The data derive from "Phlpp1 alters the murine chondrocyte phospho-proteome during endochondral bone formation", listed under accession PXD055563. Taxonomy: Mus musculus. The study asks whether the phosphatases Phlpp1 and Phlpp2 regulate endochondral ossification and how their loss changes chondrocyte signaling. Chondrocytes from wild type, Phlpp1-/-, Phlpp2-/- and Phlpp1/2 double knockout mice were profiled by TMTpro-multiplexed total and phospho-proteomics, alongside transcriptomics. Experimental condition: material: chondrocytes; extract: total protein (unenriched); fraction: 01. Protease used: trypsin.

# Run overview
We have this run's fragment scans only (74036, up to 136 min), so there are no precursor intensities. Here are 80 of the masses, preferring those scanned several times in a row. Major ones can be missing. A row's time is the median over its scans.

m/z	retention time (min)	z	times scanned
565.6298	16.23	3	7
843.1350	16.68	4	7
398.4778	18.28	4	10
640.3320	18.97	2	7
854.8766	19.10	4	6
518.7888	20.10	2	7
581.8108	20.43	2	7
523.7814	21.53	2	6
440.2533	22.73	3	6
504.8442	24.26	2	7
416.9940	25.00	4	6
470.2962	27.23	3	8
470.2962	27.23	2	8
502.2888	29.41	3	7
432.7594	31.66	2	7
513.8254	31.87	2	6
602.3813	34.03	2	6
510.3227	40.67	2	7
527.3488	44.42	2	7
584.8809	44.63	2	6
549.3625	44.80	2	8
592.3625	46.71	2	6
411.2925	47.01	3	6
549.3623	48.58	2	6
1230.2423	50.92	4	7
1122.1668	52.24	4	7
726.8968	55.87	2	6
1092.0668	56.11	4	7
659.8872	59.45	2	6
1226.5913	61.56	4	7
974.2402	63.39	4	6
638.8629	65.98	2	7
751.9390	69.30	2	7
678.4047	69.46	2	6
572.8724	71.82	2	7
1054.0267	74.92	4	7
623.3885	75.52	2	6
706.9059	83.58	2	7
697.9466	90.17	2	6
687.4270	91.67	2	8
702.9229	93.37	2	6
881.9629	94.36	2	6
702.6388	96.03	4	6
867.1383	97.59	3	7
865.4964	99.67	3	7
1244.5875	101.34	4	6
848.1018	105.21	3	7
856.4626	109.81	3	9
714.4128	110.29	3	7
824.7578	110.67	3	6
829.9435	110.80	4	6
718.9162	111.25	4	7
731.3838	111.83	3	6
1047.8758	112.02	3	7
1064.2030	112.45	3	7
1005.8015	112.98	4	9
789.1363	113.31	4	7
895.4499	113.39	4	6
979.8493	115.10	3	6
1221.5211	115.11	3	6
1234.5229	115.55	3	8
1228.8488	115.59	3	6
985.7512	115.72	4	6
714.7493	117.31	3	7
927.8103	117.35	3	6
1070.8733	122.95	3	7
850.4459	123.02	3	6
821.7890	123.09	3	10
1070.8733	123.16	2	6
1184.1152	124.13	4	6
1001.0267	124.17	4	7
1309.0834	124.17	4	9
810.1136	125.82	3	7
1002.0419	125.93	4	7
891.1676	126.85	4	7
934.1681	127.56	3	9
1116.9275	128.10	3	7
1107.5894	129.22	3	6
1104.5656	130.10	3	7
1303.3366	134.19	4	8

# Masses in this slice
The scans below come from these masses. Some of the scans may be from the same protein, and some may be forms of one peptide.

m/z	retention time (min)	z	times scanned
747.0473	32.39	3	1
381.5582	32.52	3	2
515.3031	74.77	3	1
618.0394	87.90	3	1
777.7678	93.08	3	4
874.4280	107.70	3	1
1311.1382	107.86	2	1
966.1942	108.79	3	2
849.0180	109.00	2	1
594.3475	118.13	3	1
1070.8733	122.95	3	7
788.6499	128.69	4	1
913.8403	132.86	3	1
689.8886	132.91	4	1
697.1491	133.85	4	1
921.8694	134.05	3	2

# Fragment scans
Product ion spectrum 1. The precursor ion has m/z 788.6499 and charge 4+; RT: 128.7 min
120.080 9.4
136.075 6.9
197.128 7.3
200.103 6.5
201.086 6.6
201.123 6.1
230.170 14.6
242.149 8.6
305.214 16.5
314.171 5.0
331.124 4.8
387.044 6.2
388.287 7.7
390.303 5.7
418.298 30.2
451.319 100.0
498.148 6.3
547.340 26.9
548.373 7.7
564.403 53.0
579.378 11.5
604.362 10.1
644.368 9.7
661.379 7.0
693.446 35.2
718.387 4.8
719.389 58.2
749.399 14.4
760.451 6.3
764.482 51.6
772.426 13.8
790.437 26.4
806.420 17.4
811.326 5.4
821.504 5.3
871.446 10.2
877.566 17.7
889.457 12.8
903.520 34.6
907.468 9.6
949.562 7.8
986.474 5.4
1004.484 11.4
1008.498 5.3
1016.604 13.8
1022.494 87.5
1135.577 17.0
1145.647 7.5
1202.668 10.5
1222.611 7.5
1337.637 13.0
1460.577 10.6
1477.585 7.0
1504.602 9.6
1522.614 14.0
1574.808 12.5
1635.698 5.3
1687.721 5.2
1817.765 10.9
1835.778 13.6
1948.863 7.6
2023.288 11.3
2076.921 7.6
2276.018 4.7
Best hit: [TMTpro]-FGRNFFTRYDYEEVEAEGANK[TMTpro] selected as M+1 (prob. 0.25); or [TMTpro]-DVVC[Carbamidomethyl]EDESAFC[Carbamidomethyl]LSLEN[Deamidated]IATLQK[TMTpro] selected as M+1 (prob. 0.10); or [TMTpro]-DVVC[Carbamidomethyl]EDESAFC[Carbamidomethyl]LSLENIATLQ[Deamidated]K[TMTpro] selected as M+1 (prob. 0.10)
Annotation for the first candidate: [(451.319, "y1"), (305.214, "cleaved tag"), (120.080, "imm. F"), (136.075, "imm. Y")]

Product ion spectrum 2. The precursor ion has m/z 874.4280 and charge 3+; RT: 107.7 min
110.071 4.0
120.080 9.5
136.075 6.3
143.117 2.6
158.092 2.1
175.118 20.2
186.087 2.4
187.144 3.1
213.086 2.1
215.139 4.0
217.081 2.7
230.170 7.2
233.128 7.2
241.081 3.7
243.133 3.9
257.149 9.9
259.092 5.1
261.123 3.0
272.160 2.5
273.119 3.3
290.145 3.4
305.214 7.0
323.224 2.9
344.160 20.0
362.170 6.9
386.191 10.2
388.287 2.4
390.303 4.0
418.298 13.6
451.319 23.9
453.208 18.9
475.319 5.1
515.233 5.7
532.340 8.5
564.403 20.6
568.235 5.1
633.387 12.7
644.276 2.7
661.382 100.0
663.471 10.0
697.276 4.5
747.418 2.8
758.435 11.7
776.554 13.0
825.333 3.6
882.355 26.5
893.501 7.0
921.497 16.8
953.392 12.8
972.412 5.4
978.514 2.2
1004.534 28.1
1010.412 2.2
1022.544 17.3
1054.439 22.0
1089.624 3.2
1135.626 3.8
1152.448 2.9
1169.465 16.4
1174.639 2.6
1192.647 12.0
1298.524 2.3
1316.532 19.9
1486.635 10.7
Best hit: [TMTpro]-IGGEPYTLGLFDTAGQEDYDR (prob. 0.99)
Source protein: Cell division control protein 42 homolog (Cdc42, P60766)
Annotation: [(661.382, "b4"), (1004.534, "b7-H2O"), (882.355, "y7"), (1054.439, "y9"), (175.118, "y1"), (344.160, "internal-PYT-H2O"), (1316.532, "y11"), (453.208, "y3"), (1022.544, "b7"), (921.497, "b6"), (1169.465, "y10"), (418.298, "b1"), (953.392, "y8"), (633.387, "a4"), (1192.647, "b9"), (758.435, "b5"), (1486.635, "y13"), (120.080, "imm. F"), (532.340, "b3"), (233.128, "internal-PY-CO"), (893.501, "a6"), (305.214, "cleaved tag"), (362.170, "internal-PYT"), (136.075, "imm. Y"), (568.235, "y4"), (475.319, "b2"), (697.276, "y5"), (215.139, "internal-TL"), (390.303, "a1"), (1135.626, "b8"), (825.333, "y6"), (290.145, "y2"), (273.119, "y2-NH3"), (187.144, "internal-TL-CO"), (261.123, "internal-PY"), (1152.448, "y10-NH3"), (217.081, "internal-DT"), (1174.639, "b9-H2O"), (272.160, "internal-TLG"), (186.087, "internal-GQ"), (1298.524, "y11-H2O"), (158.092, "y1-NH3")]

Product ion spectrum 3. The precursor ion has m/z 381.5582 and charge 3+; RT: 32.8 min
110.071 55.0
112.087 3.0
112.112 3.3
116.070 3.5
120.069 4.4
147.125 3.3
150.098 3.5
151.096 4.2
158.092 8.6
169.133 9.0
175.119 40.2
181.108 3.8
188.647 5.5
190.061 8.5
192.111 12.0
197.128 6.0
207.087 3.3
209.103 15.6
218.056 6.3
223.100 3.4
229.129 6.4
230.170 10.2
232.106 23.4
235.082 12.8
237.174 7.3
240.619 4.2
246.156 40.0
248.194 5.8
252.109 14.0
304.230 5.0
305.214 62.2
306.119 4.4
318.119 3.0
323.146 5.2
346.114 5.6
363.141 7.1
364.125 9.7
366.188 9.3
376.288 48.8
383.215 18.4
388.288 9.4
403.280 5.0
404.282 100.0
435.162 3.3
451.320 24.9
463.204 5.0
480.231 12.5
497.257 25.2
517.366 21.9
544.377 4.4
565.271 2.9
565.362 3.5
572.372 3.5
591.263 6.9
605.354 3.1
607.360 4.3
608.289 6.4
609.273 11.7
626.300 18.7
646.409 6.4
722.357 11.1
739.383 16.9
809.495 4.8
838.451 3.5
Best hit: [TMTpro]-VLENHAR (prob. 0.99)
Source protein: Protein transport protein Sec31A (Sec31a, Q3UPL0)
Annotation: [(404.282, "b1"), (305.214, "cleaved tag"), (110.071, "imm. H"), (376.288, "a1"), (175.119, "y1"), (246.156, "y2"), (497.257, "y4"), (517.366, "b2"), (626.300, "y5"), (383.215, "y3"), (739.383, "y6"), (209.103, "internal-HA"), (252.109, "internal-NH"), (480.231, "y4-NH3"), (192.111, "y3^2+"), (609.273, "y5-NH3"), (722.357, "y6-NH3"), (366.188, "y3-NH3"), (158.092, "y1-NH3"), (646.409, "b3"), (229.129, "y2-NH3"), (608.289, "y5-H2O"), (323.146, "internal-NHA"), (240.619, "y4-NH3^2+"), (181.108, "internal-HA-CO"), (112.087, "imm. R-NH3")]

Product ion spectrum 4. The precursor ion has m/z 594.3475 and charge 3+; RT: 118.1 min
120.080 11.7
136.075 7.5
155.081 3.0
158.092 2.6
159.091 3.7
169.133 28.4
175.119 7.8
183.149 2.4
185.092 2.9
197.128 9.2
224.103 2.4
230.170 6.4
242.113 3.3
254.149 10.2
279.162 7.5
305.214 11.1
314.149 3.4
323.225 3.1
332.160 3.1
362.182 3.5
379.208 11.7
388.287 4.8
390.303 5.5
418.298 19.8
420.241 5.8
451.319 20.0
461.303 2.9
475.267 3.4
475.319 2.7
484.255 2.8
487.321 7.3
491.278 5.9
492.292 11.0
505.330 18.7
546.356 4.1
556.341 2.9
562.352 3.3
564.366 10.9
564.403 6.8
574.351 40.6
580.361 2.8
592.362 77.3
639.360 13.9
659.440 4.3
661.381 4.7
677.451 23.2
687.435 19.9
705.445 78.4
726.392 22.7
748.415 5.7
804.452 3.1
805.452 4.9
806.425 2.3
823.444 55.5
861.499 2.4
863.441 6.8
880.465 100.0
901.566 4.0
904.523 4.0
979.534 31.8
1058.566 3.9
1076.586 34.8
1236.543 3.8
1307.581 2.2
Best hit: [TMTpro]-LSSLPVGPSFLGFR (prob. 0.99)
Source protein: Constitutive coactivator of PPAR-gamma-like protein 2 (Fam120c, Q8C3F2)
Annotation: [(880.465, "y8"), (705.445, "b4"), (592.362, "b3"), (823.444, "y7"), (574.351, "b3-H2O"), (1076.586, "y10"), (979.534, "y9"), (169.133, "internal-PV-CO"), (677.451, "a4"), (726.392, "y6"), (687.435, "b4-H2O"), (418.298, "b1"), (505.330, "b2"), (639.360, "y5"), (120.080, "imm. F"), (379.208, "y3"), (305.214, "cleaved tag"), (492.292, "y4"), (564.366, "a3"), (254.149, "internal-PVG"), (197.128, "internal-PV"), (175.119, "y1"), (487.321, "b2-H2O"), (863.441, "y8-NH3"), (390.303, "a1"), (901.566, "b6"), (362.182, "y3-NH3"), (314.149, "internal-PSF-H2O"), (475.267, "y4-NH3"), (242.113, "internal-GPS"), (332.160, "internal-PSF"), (155.081, "internal-GP"), (185.092, "internal-PS"), (158.092, "y1-NH3"), (224.103, "internal-GPS-H2O"), (806.425, "y7-NH3")]

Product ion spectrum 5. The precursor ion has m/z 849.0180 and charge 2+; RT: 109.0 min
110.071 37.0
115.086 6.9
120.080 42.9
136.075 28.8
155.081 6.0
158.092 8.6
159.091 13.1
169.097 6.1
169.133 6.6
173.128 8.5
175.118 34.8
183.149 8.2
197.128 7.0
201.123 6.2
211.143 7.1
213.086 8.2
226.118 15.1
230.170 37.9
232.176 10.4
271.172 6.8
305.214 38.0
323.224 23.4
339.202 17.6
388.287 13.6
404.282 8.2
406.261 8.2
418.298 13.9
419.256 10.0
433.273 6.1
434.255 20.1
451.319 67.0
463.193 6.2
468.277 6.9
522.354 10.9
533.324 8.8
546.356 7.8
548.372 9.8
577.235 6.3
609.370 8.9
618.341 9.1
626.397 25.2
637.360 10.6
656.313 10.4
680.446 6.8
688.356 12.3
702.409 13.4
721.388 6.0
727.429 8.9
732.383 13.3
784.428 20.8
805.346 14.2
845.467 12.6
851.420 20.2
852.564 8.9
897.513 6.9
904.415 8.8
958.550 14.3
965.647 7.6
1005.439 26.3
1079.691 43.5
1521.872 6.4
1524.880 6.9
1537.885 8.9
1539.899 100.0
Best hit: [TMTpro]-PTDNILIPQLIR (prob. 0.99)
Source protein: Translocation protein SEC63 homolog (Sec63, Q8VHE0)
Annotation: [(1079.691, "y9"), (305.214, "cleaved tag"), (175.118, "y1"), (626.397, "y5"), (958.550, "b6"), (732.383, "b4"), (845.467, "b5"), (618.341, "b3"), (609.370, "y5-NH3"), (852.564, "y7"), (158.092, "y1-NH3"), (965.647, "y8")]

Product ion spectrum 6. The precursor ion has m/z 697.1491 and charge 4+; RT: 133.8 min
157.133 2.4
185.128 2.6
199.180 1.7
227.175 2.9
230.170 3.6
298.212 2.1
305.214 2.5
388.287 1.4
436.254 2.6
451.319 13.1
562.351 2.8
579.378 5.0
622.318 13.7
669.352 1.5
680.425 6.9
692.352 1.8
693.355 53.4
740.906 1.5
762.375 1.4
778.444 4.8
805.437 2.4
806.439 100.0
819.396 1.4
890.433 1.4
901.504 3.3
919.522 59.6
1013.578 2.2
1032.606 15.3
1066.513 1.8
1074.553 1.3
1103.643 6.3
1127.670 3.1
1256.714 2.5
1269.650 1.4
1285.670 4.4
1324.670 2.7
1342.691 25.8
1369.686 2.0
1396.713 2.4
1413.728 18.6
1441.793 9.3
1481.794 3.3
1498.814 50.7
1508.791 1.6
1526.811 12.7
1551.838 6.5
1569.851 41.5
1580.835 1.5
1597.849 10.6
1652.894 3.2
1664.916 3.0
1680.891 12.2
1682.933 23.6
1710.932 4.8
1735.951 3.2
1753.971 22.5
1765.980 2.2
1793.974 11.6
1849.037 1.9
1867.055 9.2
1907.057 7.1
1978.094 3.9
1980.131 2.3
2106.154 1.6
Best hit: [TMTpro]-MADAIILAIAGGQELLAQTQK[TMTpro] + a sodium ion in place of a proton (+21.982 Da) (site open) (prob. 0.90)
Source protein: Protein transport protein Sec31A (Sec31a, Q3UPL0)
Annotation: [(806.439, "b5"), (919.522, "b6"), (693.355, "b4"), (1498.814, "y11"), (1569.851, "y12"), (1682.933, "y13"), (1753.971, "y14"), (1032.606, "b7"), (622.318, "b3"), (451.319, "y1"), (1680.891, "b14"), (1793.974, "b15"), (1441.793, "y10"), (1867.055, "y15"), (1907.057, "b16"), (680.425, "y3"), (1551.838, "y12-H2O"), (1103.643, "b8"), (579.378, "y2"), (778.444, "a5"), (1978.094, "b17"), (1481.794, "y11-NH3"), (901.504, "b6-H2O"), (1735.951, "y14-H2O"), (1652.894, "a14"), (1664.916, "y13-H2O"), (227.175, "internal-II"), (562.351, "y2-NH3"), (185.128, "internal-AI"), (436.254, "b1"), (1256.714, "y8"), (305.214, "cleaved tag"), (157.133, "internal-AI-CO"), (1980.131, "y16"), (1765.980, "a15"), (298.212, "internal-AII"), (1849.037, "y15-H2O"), (199.180, "internal-II-CO"), (2106.154, "b18"), (740.906, "y11-H2O^2+")]

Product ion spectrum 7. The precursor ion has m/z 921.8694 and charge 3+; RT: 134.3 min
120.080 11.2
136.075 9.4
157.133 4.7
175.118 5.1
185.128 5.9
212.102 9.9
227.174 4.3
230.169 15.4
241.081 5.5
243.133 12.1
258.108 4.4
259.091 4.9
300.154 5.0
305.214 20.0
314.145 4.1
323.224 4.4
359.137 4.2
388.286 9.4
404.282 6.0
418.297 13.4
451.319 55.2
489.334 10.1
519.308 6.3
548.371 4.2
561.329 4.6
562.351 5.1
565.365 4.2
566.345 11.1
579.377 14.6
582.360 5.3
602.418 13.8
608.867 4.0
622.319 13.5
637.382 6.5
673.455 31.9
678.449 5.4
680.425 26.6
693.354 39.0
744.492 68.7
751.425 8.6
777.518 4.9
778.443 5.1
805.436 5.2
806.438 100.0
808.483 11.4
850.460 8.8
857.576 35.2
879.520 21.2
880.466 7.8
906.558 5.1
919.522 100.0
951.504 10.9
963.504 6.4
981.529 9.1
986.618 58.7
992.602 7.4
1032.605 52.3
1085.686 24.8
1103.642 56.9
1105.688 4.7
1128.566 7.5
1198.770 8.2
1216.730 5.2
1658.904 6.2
Relative to scan 6, this peptide measures about 21.98 Da lighter. Shared peaks include scan 6's b4, b5, b6, b7, b8, y1, y2 and y3. Moved by the same mass: scan 6's b14 to 1658.904.
Best hit: [TMTpro]-MADAIILAIAGGQELLAQTQK[TMTpro] (prob. 0.99)
Source protein: Protein transport protein Sec31A (Sec31a, Q3UPL0)
Annotation: [(806.438, "b5"), (919.522, "b6"), (1103.642, "b8"), (451.319, "y1"), (1032.605, "b7"), (693.354, "b4"), (680.425, "y3"), (879.520, "y5"), (305.214, "cleaved tag"), (579.377, "y2"), (622.319, "b3"), (243.133, "internal-EL"), (808.483, "y4"), (992.602, "y6"), (1658.904, "b14"), (185.128, "internal-AI"), (1216.730, "b9"), (562.351, "y2-NH3"), (778.443, "a5"), (300.154, "internal-DAI"), (1105.688, "y7"), (157.133, "internal-AI-CO"), (258.108, "internal-QE"), (227.174, "internal-II"), (314.145, "internal-AGGQ"), (608.867, "y8-H2O^2+")]

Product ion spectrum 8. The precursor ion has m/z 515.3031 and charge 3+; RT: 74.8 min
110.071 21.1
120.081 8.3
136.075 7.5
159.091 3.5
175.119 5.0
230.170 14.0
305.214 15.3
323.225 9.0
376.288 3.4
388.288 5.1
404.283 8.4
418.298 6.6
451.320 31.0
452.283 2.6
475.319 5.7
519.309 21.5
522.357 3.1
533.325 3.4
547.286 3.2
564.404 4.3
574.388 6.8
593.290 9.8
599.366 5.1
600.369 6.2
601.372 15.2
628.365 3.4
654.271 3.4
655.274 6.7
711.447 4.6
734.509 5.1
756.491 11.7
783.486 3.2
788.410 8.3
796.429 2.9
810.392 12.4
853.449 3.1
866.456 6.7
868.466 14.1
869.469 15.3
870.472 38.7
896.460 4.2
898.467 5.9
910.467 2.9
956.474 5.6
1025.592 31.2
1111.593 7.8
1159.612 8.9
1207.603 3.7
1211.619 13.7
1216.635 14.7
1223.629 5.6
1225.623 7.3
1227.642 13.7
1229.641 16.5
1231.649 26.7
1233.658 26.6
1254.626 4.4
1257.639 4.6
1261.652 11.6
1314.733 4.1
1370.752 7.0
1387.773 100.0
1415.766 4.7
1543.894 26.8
Best hit: [TMTpro]-VDGPDVALK[TMTpro] with a sodium ion in place of a proton (+21.982 Da); the site is not settled (prob. 0.90)
Source protein: Protein transport protein Sec31A (Sec31a, Q3UPL0)
Annotation: [(1025.592, "y7"), (451.320, "y1"), (1543.894, "prec"), (519.309, "b2"), (305.214, "cleaved tag"), (810.392, "b5"), (404.283, "b1"), (734.509, "y4"), (564.404, "y2"), (376.288, "a1")]

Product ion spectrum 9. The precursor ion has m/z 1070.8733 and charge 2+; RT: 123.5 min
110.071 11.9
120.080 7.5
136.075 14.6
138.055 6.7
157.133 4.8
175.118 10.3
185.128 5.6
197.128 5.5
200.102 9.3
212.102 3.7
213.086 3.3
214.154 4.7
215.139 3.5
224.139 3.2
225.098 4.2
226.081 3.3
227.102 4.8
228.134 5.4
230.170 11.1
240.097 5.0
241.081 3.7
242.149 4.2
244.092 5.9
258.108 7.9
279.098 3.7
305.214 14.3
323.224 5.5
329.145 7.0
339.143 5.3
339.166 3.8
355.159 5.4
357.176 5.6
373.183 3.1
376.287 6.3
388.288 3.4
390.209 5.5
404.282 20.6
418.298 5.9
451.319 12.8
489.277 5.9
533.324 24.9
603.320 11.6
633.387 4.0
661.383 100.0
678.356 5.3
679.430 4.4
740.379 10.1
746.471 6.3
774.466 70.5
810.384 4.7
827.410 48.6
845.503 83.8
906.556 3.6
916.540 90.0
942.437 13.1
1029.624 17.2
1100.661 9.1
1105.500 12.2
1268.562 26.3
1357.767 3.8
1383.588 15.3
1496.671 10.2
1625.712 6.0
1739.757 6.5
Best hit: not identified

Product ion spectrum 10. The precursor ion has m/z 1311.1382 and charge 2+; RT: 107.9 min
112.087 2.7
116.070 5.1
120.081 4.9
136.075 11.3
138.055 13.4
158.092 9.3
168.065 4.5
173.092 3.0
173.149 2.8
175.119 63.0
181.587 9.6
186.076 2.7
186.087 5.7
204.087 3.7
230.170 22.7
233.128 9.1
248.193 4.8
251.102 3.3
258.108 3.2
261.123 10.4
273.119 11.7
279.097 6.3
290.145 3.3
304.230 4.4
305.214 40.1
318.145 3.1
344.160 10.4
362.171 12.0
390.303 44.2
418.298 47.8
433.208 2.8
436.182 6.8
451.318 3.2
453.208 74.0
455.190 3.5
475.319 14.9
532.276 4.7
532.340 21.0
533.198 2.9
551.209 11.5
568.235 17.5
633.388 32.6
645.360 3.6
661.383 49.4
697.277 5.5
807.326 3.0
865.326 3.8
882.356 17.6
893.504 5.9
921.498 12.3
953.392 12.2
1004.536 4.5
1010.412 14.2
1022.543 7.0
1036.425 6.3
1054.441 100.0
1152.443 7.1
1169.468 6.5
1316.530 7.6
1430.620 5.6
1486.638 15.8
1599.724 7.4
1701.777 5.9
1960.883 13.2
Same neutral mass as scan 2, at another charge and at about the same time. Shared peaks include scan 2's y4, y5, y7, y8, y9, y10, y11 and y13.
Best hit: [TMTpro]-IGGEPYTLGLFDTAGQEDYDR (prob. 0.99)
Source protein: Cell division control protein 42 homolog (Cdc42, P60766)
Annotation: [(1054.441, "y9"), (453.208, "y3"), (175.119, "y1"), (661.383, "b4"), (418.298, "b1"), (390.303, "a1"), (305.214, "cleaved tag"), (633.388, "a4"), (532.340, "b3"), (882.356, "y7"), (568.235, "y4"), (1486.638, "y13"), (475.319, "b2"), (1960.883, "y17"), (921.498, "b6"), (953.392, "y8"), (362.171, "internal-PYT"), (273.119, "y2-NH3"), (551.209, "y4-NH3"), (136.075, "imm. Y"), (344.160, "internal-PYT-H2O"), (261.123, "internal-PY"), (158.092, "y1-NH3"), (233.128, "internal-PY-CO"), (1316.530, "y11"), (1599.724, "y14"), (1152.443, "y10-NH3"), (1022.543, "b7"), (436.182, "y3-NH3"), (1169.468, "y10"), (279.097, "internal-DY"), (1036.425, "y9-H2O"), (893.504, "a6"), (186.087, "internal-GQ"), (697.277, "y5"), (120.081, "imm. F"), (532.276, "internal-PYTLG"), (1004.536, "b7-H2O"), (865.326, "y7-NH3"), (645.360, "internal-PYTLGL"), (290.145, "y2"), (251.102, "internal-DY-CO"), (258.108, "internal-QE"), (173.092, "internal-TA"), (807.326, "y6-H2O"), (433.208, "internal-GLFD"), (112.087, "imm. R-NH3")]

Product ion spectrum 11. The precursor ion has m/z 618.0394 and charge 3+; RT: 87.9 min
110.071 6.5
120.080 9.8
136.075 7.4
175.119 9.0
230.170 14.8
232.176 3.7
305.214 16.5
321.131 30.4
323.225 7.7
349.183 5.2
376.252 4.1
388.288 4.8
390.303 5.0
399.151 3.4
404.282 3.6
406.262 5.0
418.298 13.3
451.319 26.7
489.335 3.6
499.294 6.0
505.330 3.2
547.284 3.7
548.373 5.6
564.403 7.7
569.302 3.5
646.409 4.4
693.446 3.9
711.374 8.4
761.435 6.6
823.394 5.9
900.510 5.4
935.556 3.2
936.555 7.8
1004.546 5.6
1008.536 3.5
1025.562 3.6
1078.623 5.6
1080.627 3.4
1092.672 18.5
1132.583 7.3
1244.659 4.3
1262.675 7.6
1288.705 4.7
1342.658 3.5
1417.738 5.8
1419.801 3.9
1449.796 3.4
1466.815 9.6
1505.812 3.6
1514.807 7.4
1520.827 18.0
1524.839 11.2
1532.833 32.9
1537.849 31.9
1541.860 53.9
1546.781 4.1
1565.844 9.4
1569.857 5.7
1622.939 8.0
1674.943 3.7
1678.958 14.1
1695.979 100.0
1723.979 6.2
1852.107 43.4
Best hit: [TMTpro]-LEVDRLEELK[TMTpro] (prob. 0.90)
Source protein: Protein regulator of cytokinesis 1 (Prc1, Q99K43)
Annotation: [(1852.107, "prec"), (451.319, "y1"), (305.214, "cleaved tag"), (418.298, "b1"), (564.403, "y2"), (761.435, "b4"), (900.510, "b5-NH3"), (390.303, "a1"), (1288.705, "b8"), (646.409, "b3"), (693.446, "y3")]

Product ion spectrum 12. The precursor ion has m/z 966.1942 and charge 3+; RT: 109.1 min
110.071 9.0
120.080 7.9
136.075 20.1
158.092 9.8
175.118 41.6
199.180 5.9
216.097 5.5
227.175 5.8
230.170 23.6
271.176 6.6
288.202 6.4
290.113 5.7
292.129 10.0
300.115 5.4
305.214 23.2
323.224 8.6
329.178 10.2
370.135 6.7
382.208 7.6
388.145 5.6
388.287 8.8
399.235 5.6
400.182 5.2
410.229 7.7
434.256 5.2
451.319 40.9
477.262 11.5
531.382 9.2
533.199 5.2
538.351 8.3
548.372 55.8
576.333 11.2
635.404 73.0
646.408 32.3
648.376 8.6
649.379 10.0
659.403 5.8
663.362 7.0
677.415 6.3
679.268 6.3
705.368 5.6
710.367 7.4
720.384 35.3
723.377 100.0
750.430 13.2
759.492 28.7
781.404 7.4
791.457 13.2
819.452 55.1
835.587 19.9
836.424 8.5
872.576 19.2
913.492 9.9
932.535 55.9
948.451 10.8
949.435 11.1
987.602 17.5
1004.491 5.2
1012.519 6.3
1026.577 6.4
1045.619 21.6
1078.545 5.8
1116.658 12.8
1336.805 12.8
Best hit: [TMTpro]-GDVSGVLIAGGENGNIILYDPSK[TMTpro] (prob. 0.90)
Source protein: Protein transport protein Sec31A (Sec31a, Q3UPL0)
Annotation: [(635.404, "y3"), (932.535, "b7"), (819.452, "b6"), (451.319, "y1"), (720.384, "b5"), (305.214, "cleaved tag"), (1045.619, "b8"), (136.075, "imm. Y"), (791.457, "a6"), (750.430, "y4"), (1116.658, "b9"), (477.262, "b2"), (576.333, "b3"), (913.492, "y5"), (538.351, "y2"), (663.362, "b4"), (1026.577, "y6")]

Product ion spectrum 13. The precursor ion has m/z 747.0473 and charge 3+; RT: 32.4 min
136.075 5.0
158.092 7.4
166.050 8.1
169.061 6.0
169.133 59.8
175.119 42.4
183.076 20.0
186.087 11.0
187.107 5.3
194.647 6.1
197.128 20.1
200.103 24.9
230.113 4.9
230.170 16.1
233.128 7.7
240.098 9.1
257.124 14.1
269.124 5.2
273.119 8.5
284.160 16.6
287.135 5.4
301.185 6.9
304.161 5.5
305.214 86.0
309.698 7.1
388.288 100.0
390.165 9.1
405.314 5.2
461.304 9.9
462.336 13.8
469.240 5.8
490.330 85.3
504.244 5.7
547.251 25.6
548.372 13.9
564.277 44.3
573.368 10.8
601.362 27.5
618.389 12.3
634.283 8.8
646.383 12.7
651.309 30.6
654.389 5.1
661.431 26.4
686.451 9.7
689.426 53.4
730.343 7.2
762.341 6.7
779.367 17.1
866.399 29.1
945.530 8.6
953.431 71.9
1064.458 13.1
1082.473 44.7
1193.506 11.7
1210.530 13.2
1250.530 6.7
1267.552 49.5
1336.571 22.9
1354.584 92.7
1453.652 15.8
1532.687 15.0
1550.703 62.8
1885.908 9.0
Best hit: AQGK[TMTpro]PVSGQESSQSPYER (prob. 0.99)
Source protein: Protein transport protein Sec31A (Sec31a, Q3UPL0)
Annotation: [(1354.584, "y12"), (305.214, "cleaved tag"), (490.330, "internal-GK[TMTpro]"), (953.431, "y8"), (1550.703, "y14"), (169.133, "internal-PV-CO"), (689.426, "b4"), (1267.552, "y11"), (1082.473, "y9"), (564.277, "y4"), (175.119, "y1"), (651.309, "y5"), (866.399, "y7"), (661.431, "a4"), (547.251, "y4-NH3"), (200.103, "b2"), (1336.571, "y12-H2O"), (197.128, "internal-PV"), (183.076, "b2-NH3"), (779.367, "y6"), (284.160, "internal-PVS"), (1453.652, "y13"), (1532.687, "y14-H2O"), (257.124, "b3"), (462.336, "internal-GK[TMTpro]-CO"), (1210.530, "y10"), (1064.458, "y9-H2O"), (618.389, "internal-QGK[TMTpro]"), (1193.506, "y10-NH3"), (186.087, "internal-QG"), (686.451, "internal-GK[TMTpro]PV"), (390.165, "internal-PYE"), (240.098, "b3-NH3"), (634.283, "y11^2+"), (273.119, "internal-SGQ"), (158.092, "y1-NH3"), (1250.530, "y11-NH3"), (762.341, "y6-NH3"), (469.240, "internal-PVSGQ"), (304.161, "y2"), (287.135, "y2-NH3"), (187.107, "internal-VS"), (136.075, "imm. Y")]

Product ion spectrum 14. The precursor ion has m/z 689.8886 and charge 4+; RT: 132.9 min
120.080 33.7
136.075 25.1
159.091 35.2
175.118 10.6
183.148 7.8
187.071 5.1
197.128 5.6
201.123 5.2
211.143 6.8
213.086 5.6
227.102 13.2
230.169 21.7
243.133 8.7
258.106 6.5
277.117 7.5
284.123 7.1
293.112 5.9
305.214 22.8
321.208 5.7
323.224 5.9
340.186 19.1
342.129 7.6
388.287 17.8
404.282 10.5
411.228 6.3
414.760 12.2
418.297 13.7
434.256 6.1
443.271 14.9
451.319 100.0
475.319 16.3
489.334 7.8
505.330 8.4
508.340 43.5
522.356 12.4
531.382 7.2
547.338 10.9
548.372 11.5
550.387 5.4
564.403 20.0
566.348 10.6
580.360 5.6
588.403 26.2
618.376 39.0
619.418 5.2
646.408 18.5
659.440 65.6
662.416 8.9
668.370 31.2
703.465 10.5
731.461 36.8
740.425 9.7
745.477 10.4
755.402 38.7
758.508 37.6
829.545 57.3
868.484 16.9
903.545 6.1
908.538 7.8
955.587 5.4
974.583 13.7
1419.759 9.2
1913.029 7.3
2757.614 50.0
Best hit: [TMTpro]-GILAVAWSMADP[Oxidation]ELLLSC[Carbamidomethyl]GK[TMTpro] selected as M+1 (prob. 0.60); or [TMTpro]-GILAVAWSM[Oxidation]ADPELLLSC[Carbamidomethyl]GK[TMTpro] selected as M+1 (prob. 0.20); or [TMTpro]-GILAVAW[Oxidation]SMADPELLLSC[Carbamidomethyl]GK[TMTpro] selected as M+1 (prob. 0.05)
The site of the modification is ambiguous.
Source protein: Protein transport protein Sec31A (Sec31a, Q3UPL0)
Annotation for the first candidate: [(451.319, "y1"), (659.440, "b4"), (829.545, "b6"), (508.340, "y2"), (755.402, "y4"), (758.508, "b5"), (159.091, "imm. W"), (668.370, "y3"), (588.403, "b3"), (305.214, "cleaved tag"), (868.484, "y5"), (475.319, "b2"), (1419.759, "b11"), (243.133, "internal-EL"), (201.123, "internal-LS"), (187.071, "internal-AD")]

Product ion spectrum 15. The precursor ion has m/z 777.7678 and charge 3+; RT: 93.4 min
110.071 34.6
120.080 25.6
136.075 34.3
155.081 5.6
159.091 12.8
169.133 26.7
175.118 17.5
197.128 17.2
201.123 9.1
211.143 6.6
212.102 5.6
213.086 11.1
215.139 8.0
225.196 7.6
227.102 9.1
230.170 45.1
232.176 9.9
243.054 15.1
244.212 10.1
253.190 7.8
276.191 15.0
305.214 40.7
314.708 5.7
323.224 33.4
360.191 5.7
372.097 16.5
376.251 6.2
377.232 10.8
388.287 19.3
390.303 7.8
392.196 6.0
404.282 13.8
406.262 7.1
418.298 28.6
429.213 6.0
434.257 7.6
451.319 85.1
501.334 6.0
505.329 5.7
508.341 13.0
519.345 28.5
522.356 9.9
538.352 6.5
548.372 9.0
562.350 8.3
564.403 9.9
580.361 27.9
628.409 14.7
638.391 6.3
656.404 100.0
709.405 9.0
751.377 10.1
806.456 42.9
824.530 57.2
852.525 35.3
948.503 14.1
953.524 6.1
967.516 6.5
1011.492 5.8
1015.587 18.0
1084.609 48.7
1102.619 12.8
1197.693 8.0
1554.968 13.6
Best hit: [TMTpro]-ITHPVYSLYFPEEK[TMTpro] (prob. 0.99)
Source protein: Translocation protein SEC63 homolog (Sec63, Q8VHE0)
Annotation: [(656.404, "b3"), (451.319, "y1"), (824.530, "a5"), (1084.609, "b7-H2O"), (806.456, "y4"), (305.214, "cleaved tag"), (852.525, "b5"), (110.071, "imm. H"), (136.075, "imm. Y"), (418.298, "b1"), (519.345, "b2"), (580.361, "y2"), (169.133, "internal-PV-CO"), (120.080, "imm. F"), (1015.587, "b6"), (197.128, "internal-PV"), (628.409, "a3"), (948.503, "y13-H2O^2+"), (1102.619, "b7"), (377.232, "b4^2+"), (201.123, "internal-SL"), (227.102, "internal-PE"), (709.405, "y3"), (562.350, "y2-H2O"), (1197.693, "b8-H2O"), (390.303, "a1"), (638.391, "b3-H2O"), (953.524, "y5"), (501.334, "b2-H2O"), (360.191, "internal-PVY")]

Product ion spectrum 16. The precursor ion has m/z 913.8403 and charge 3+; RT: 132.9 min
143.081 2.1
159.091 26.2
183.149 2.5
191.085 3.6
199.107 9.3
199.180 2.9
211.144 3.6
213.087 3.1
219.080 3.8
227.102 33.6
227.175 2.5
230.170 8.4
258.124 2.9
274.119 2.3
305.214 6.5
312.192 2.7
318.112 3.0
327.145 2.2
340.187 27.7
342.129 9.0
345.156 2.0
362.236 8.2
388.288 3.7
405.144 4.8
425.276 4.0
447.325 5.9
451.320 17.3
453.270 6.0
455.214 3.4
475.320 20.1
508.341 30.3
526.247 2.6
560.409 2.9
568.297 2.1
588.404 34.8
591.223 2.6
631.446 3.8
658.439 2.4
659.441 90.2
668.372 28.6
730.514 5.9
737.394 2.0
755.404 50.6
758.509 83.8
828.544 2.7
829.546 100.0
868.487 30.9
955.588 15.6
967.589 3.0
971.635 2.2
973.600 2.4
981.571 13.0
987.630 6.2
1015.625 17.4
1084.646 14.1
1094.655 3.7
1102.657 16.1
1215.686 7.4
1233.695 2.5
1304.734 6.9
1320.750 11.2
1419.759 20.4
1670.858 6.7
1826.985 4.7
Best hit: [TMTpro]-GILAVAWSMADPELLLSC[Carbamidomethyl]GK[TMTpro] (prob. 0.99)
Source protein: Protein transport protein Sec31A (Sec31a, Q3UPL0)
Annotation: [(829.546, "b6"), (659.441, "b4"), (758.509, "b5"), (755.404, "y4"), (588.404, "b3"), (227.102, "internal-PE"), (868.487, "y5"), (508.341, "y2"), (668.372, "y3"), (340.187, "internal-PEL"), (159.091, "imm. W"), (1419.759, "b11"), (475.320, "b2"), (1015.625, "b7"), (451.320, "y1"), (1102.657, "b8"), (1084.646, "b8-H2O"), (981.571, "y6"), (1320.750, "y9"), (199.107, "internal-PE-CO"), (342.129, "internal-DPE"), (362.236, "b1"), (1215.686, "b9-H2O"), (1304.734, "b10"), (305.214, "cleaved tag"), (987.630, "a7"), (453.270, "internal-PELL"), (730.514, "a5"), (447.325, "a2"), (405.144, "internal-SMAD"), (219.080, "internal-SM"), (631.446, "a4"), (1094.655, "y7"), (191.085, "internal-SM-CO"), (455.214, "internal-DPEL"), (213.087, "internal-DP"), (318.112, "internal-MAD"), (199.180, "internal-IL-CO"), (258.124, "internal-AW"), (560.409, "a3"), (1233.695, "b9"), (227.175, "internal-IL"), (274.119, "internal-WS"), (327.145, "internal-AWS-H2O"), (345.156, "internal-AWS"), (737.394, "y4-H2O")]

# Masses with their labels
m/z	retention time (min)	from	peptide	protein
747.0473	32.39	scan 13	AQGK[TMTpro]PVSGQESSQSPYER	Sec31a
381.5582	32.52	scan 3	[TMTpro]-VLENHAR	Sec31a
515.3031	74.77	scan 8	[TMTpro]-VDGPDVALK[TMTpro] with a sodium ion in place of a proton (+21.982 Da) (unlocalised)	Sec31a
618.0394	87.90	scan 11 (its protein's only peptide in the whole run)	[TMTpro]-LEVDRLEELK[TMTpro]	Prc1 (rests on one peptide)
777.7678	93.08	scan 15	[TMTpro]-ITHPVYSLYFPEEK[TMTpro]	Sec63
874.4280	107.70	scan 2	[TMTpro]-IGGEPYTLGLFDTAGQEDYDR	Cdc42
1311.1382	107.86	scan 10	[TMTpro]-IGGEPYTLGLFDTAGQEDYDR	Cdc42
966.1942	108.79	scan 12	[TMTpro]-GDVSGVLIAGGENGNIILYDPSK[TMTpro]	Sec31a
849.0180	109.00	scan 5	[TMTpro]-PTDNILIPQLIR	Sec63
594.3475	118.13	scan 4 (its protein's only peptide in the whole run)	[TMTpro]-LSSLPVGPSFLGFR	Fam120c (rests on one peptide)
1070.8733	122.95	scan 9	unknown	-
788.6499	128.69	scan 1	[TMTpro]-FGRNFFTRYDYEEVEAEGANK[TMTpro] selected as M+1 (only a guess)	-
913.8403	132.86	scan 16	[TMTpro]-GILAVAWSMADPELLLSC[Carbamidomethyl]GK[TMTpro]	Sec31a
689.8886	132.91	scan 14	[TMTpro]-GILAVAWSMADP[Oxidation]ELLLSC[Carbamidomethyl]GK[TMTpro] selected as M+1 (site uncertain)	Sec31a
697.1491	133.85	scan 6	[TMTpro]-MADAIILAIAGGQELLAQTQK[TMTpro] plus a sodium ion in place of a proton (+21.982 Da), site not determined	Sec31a
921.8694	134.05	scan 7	[TMTpro]-MADAIILAIAGGQELLAQTQK[TMTpro]	Sec31a

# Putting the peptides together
- Scans 3, 6, 7, 8, 12, 13, 14 and 16: 6 peptides of Protein transport protein Sec31A (Sec31a, Q3UPL0). These scans cover residues 83-105, 255-281, 510-518, 594-614 and 788-805 of its 1230 residues.
- Scans 5 and 15: 2 peptides of Translocation protein SEC63 homolog (Sec63, Q8VHE0). These scans cover residues 268-279 and 634-647 of its 760 residues.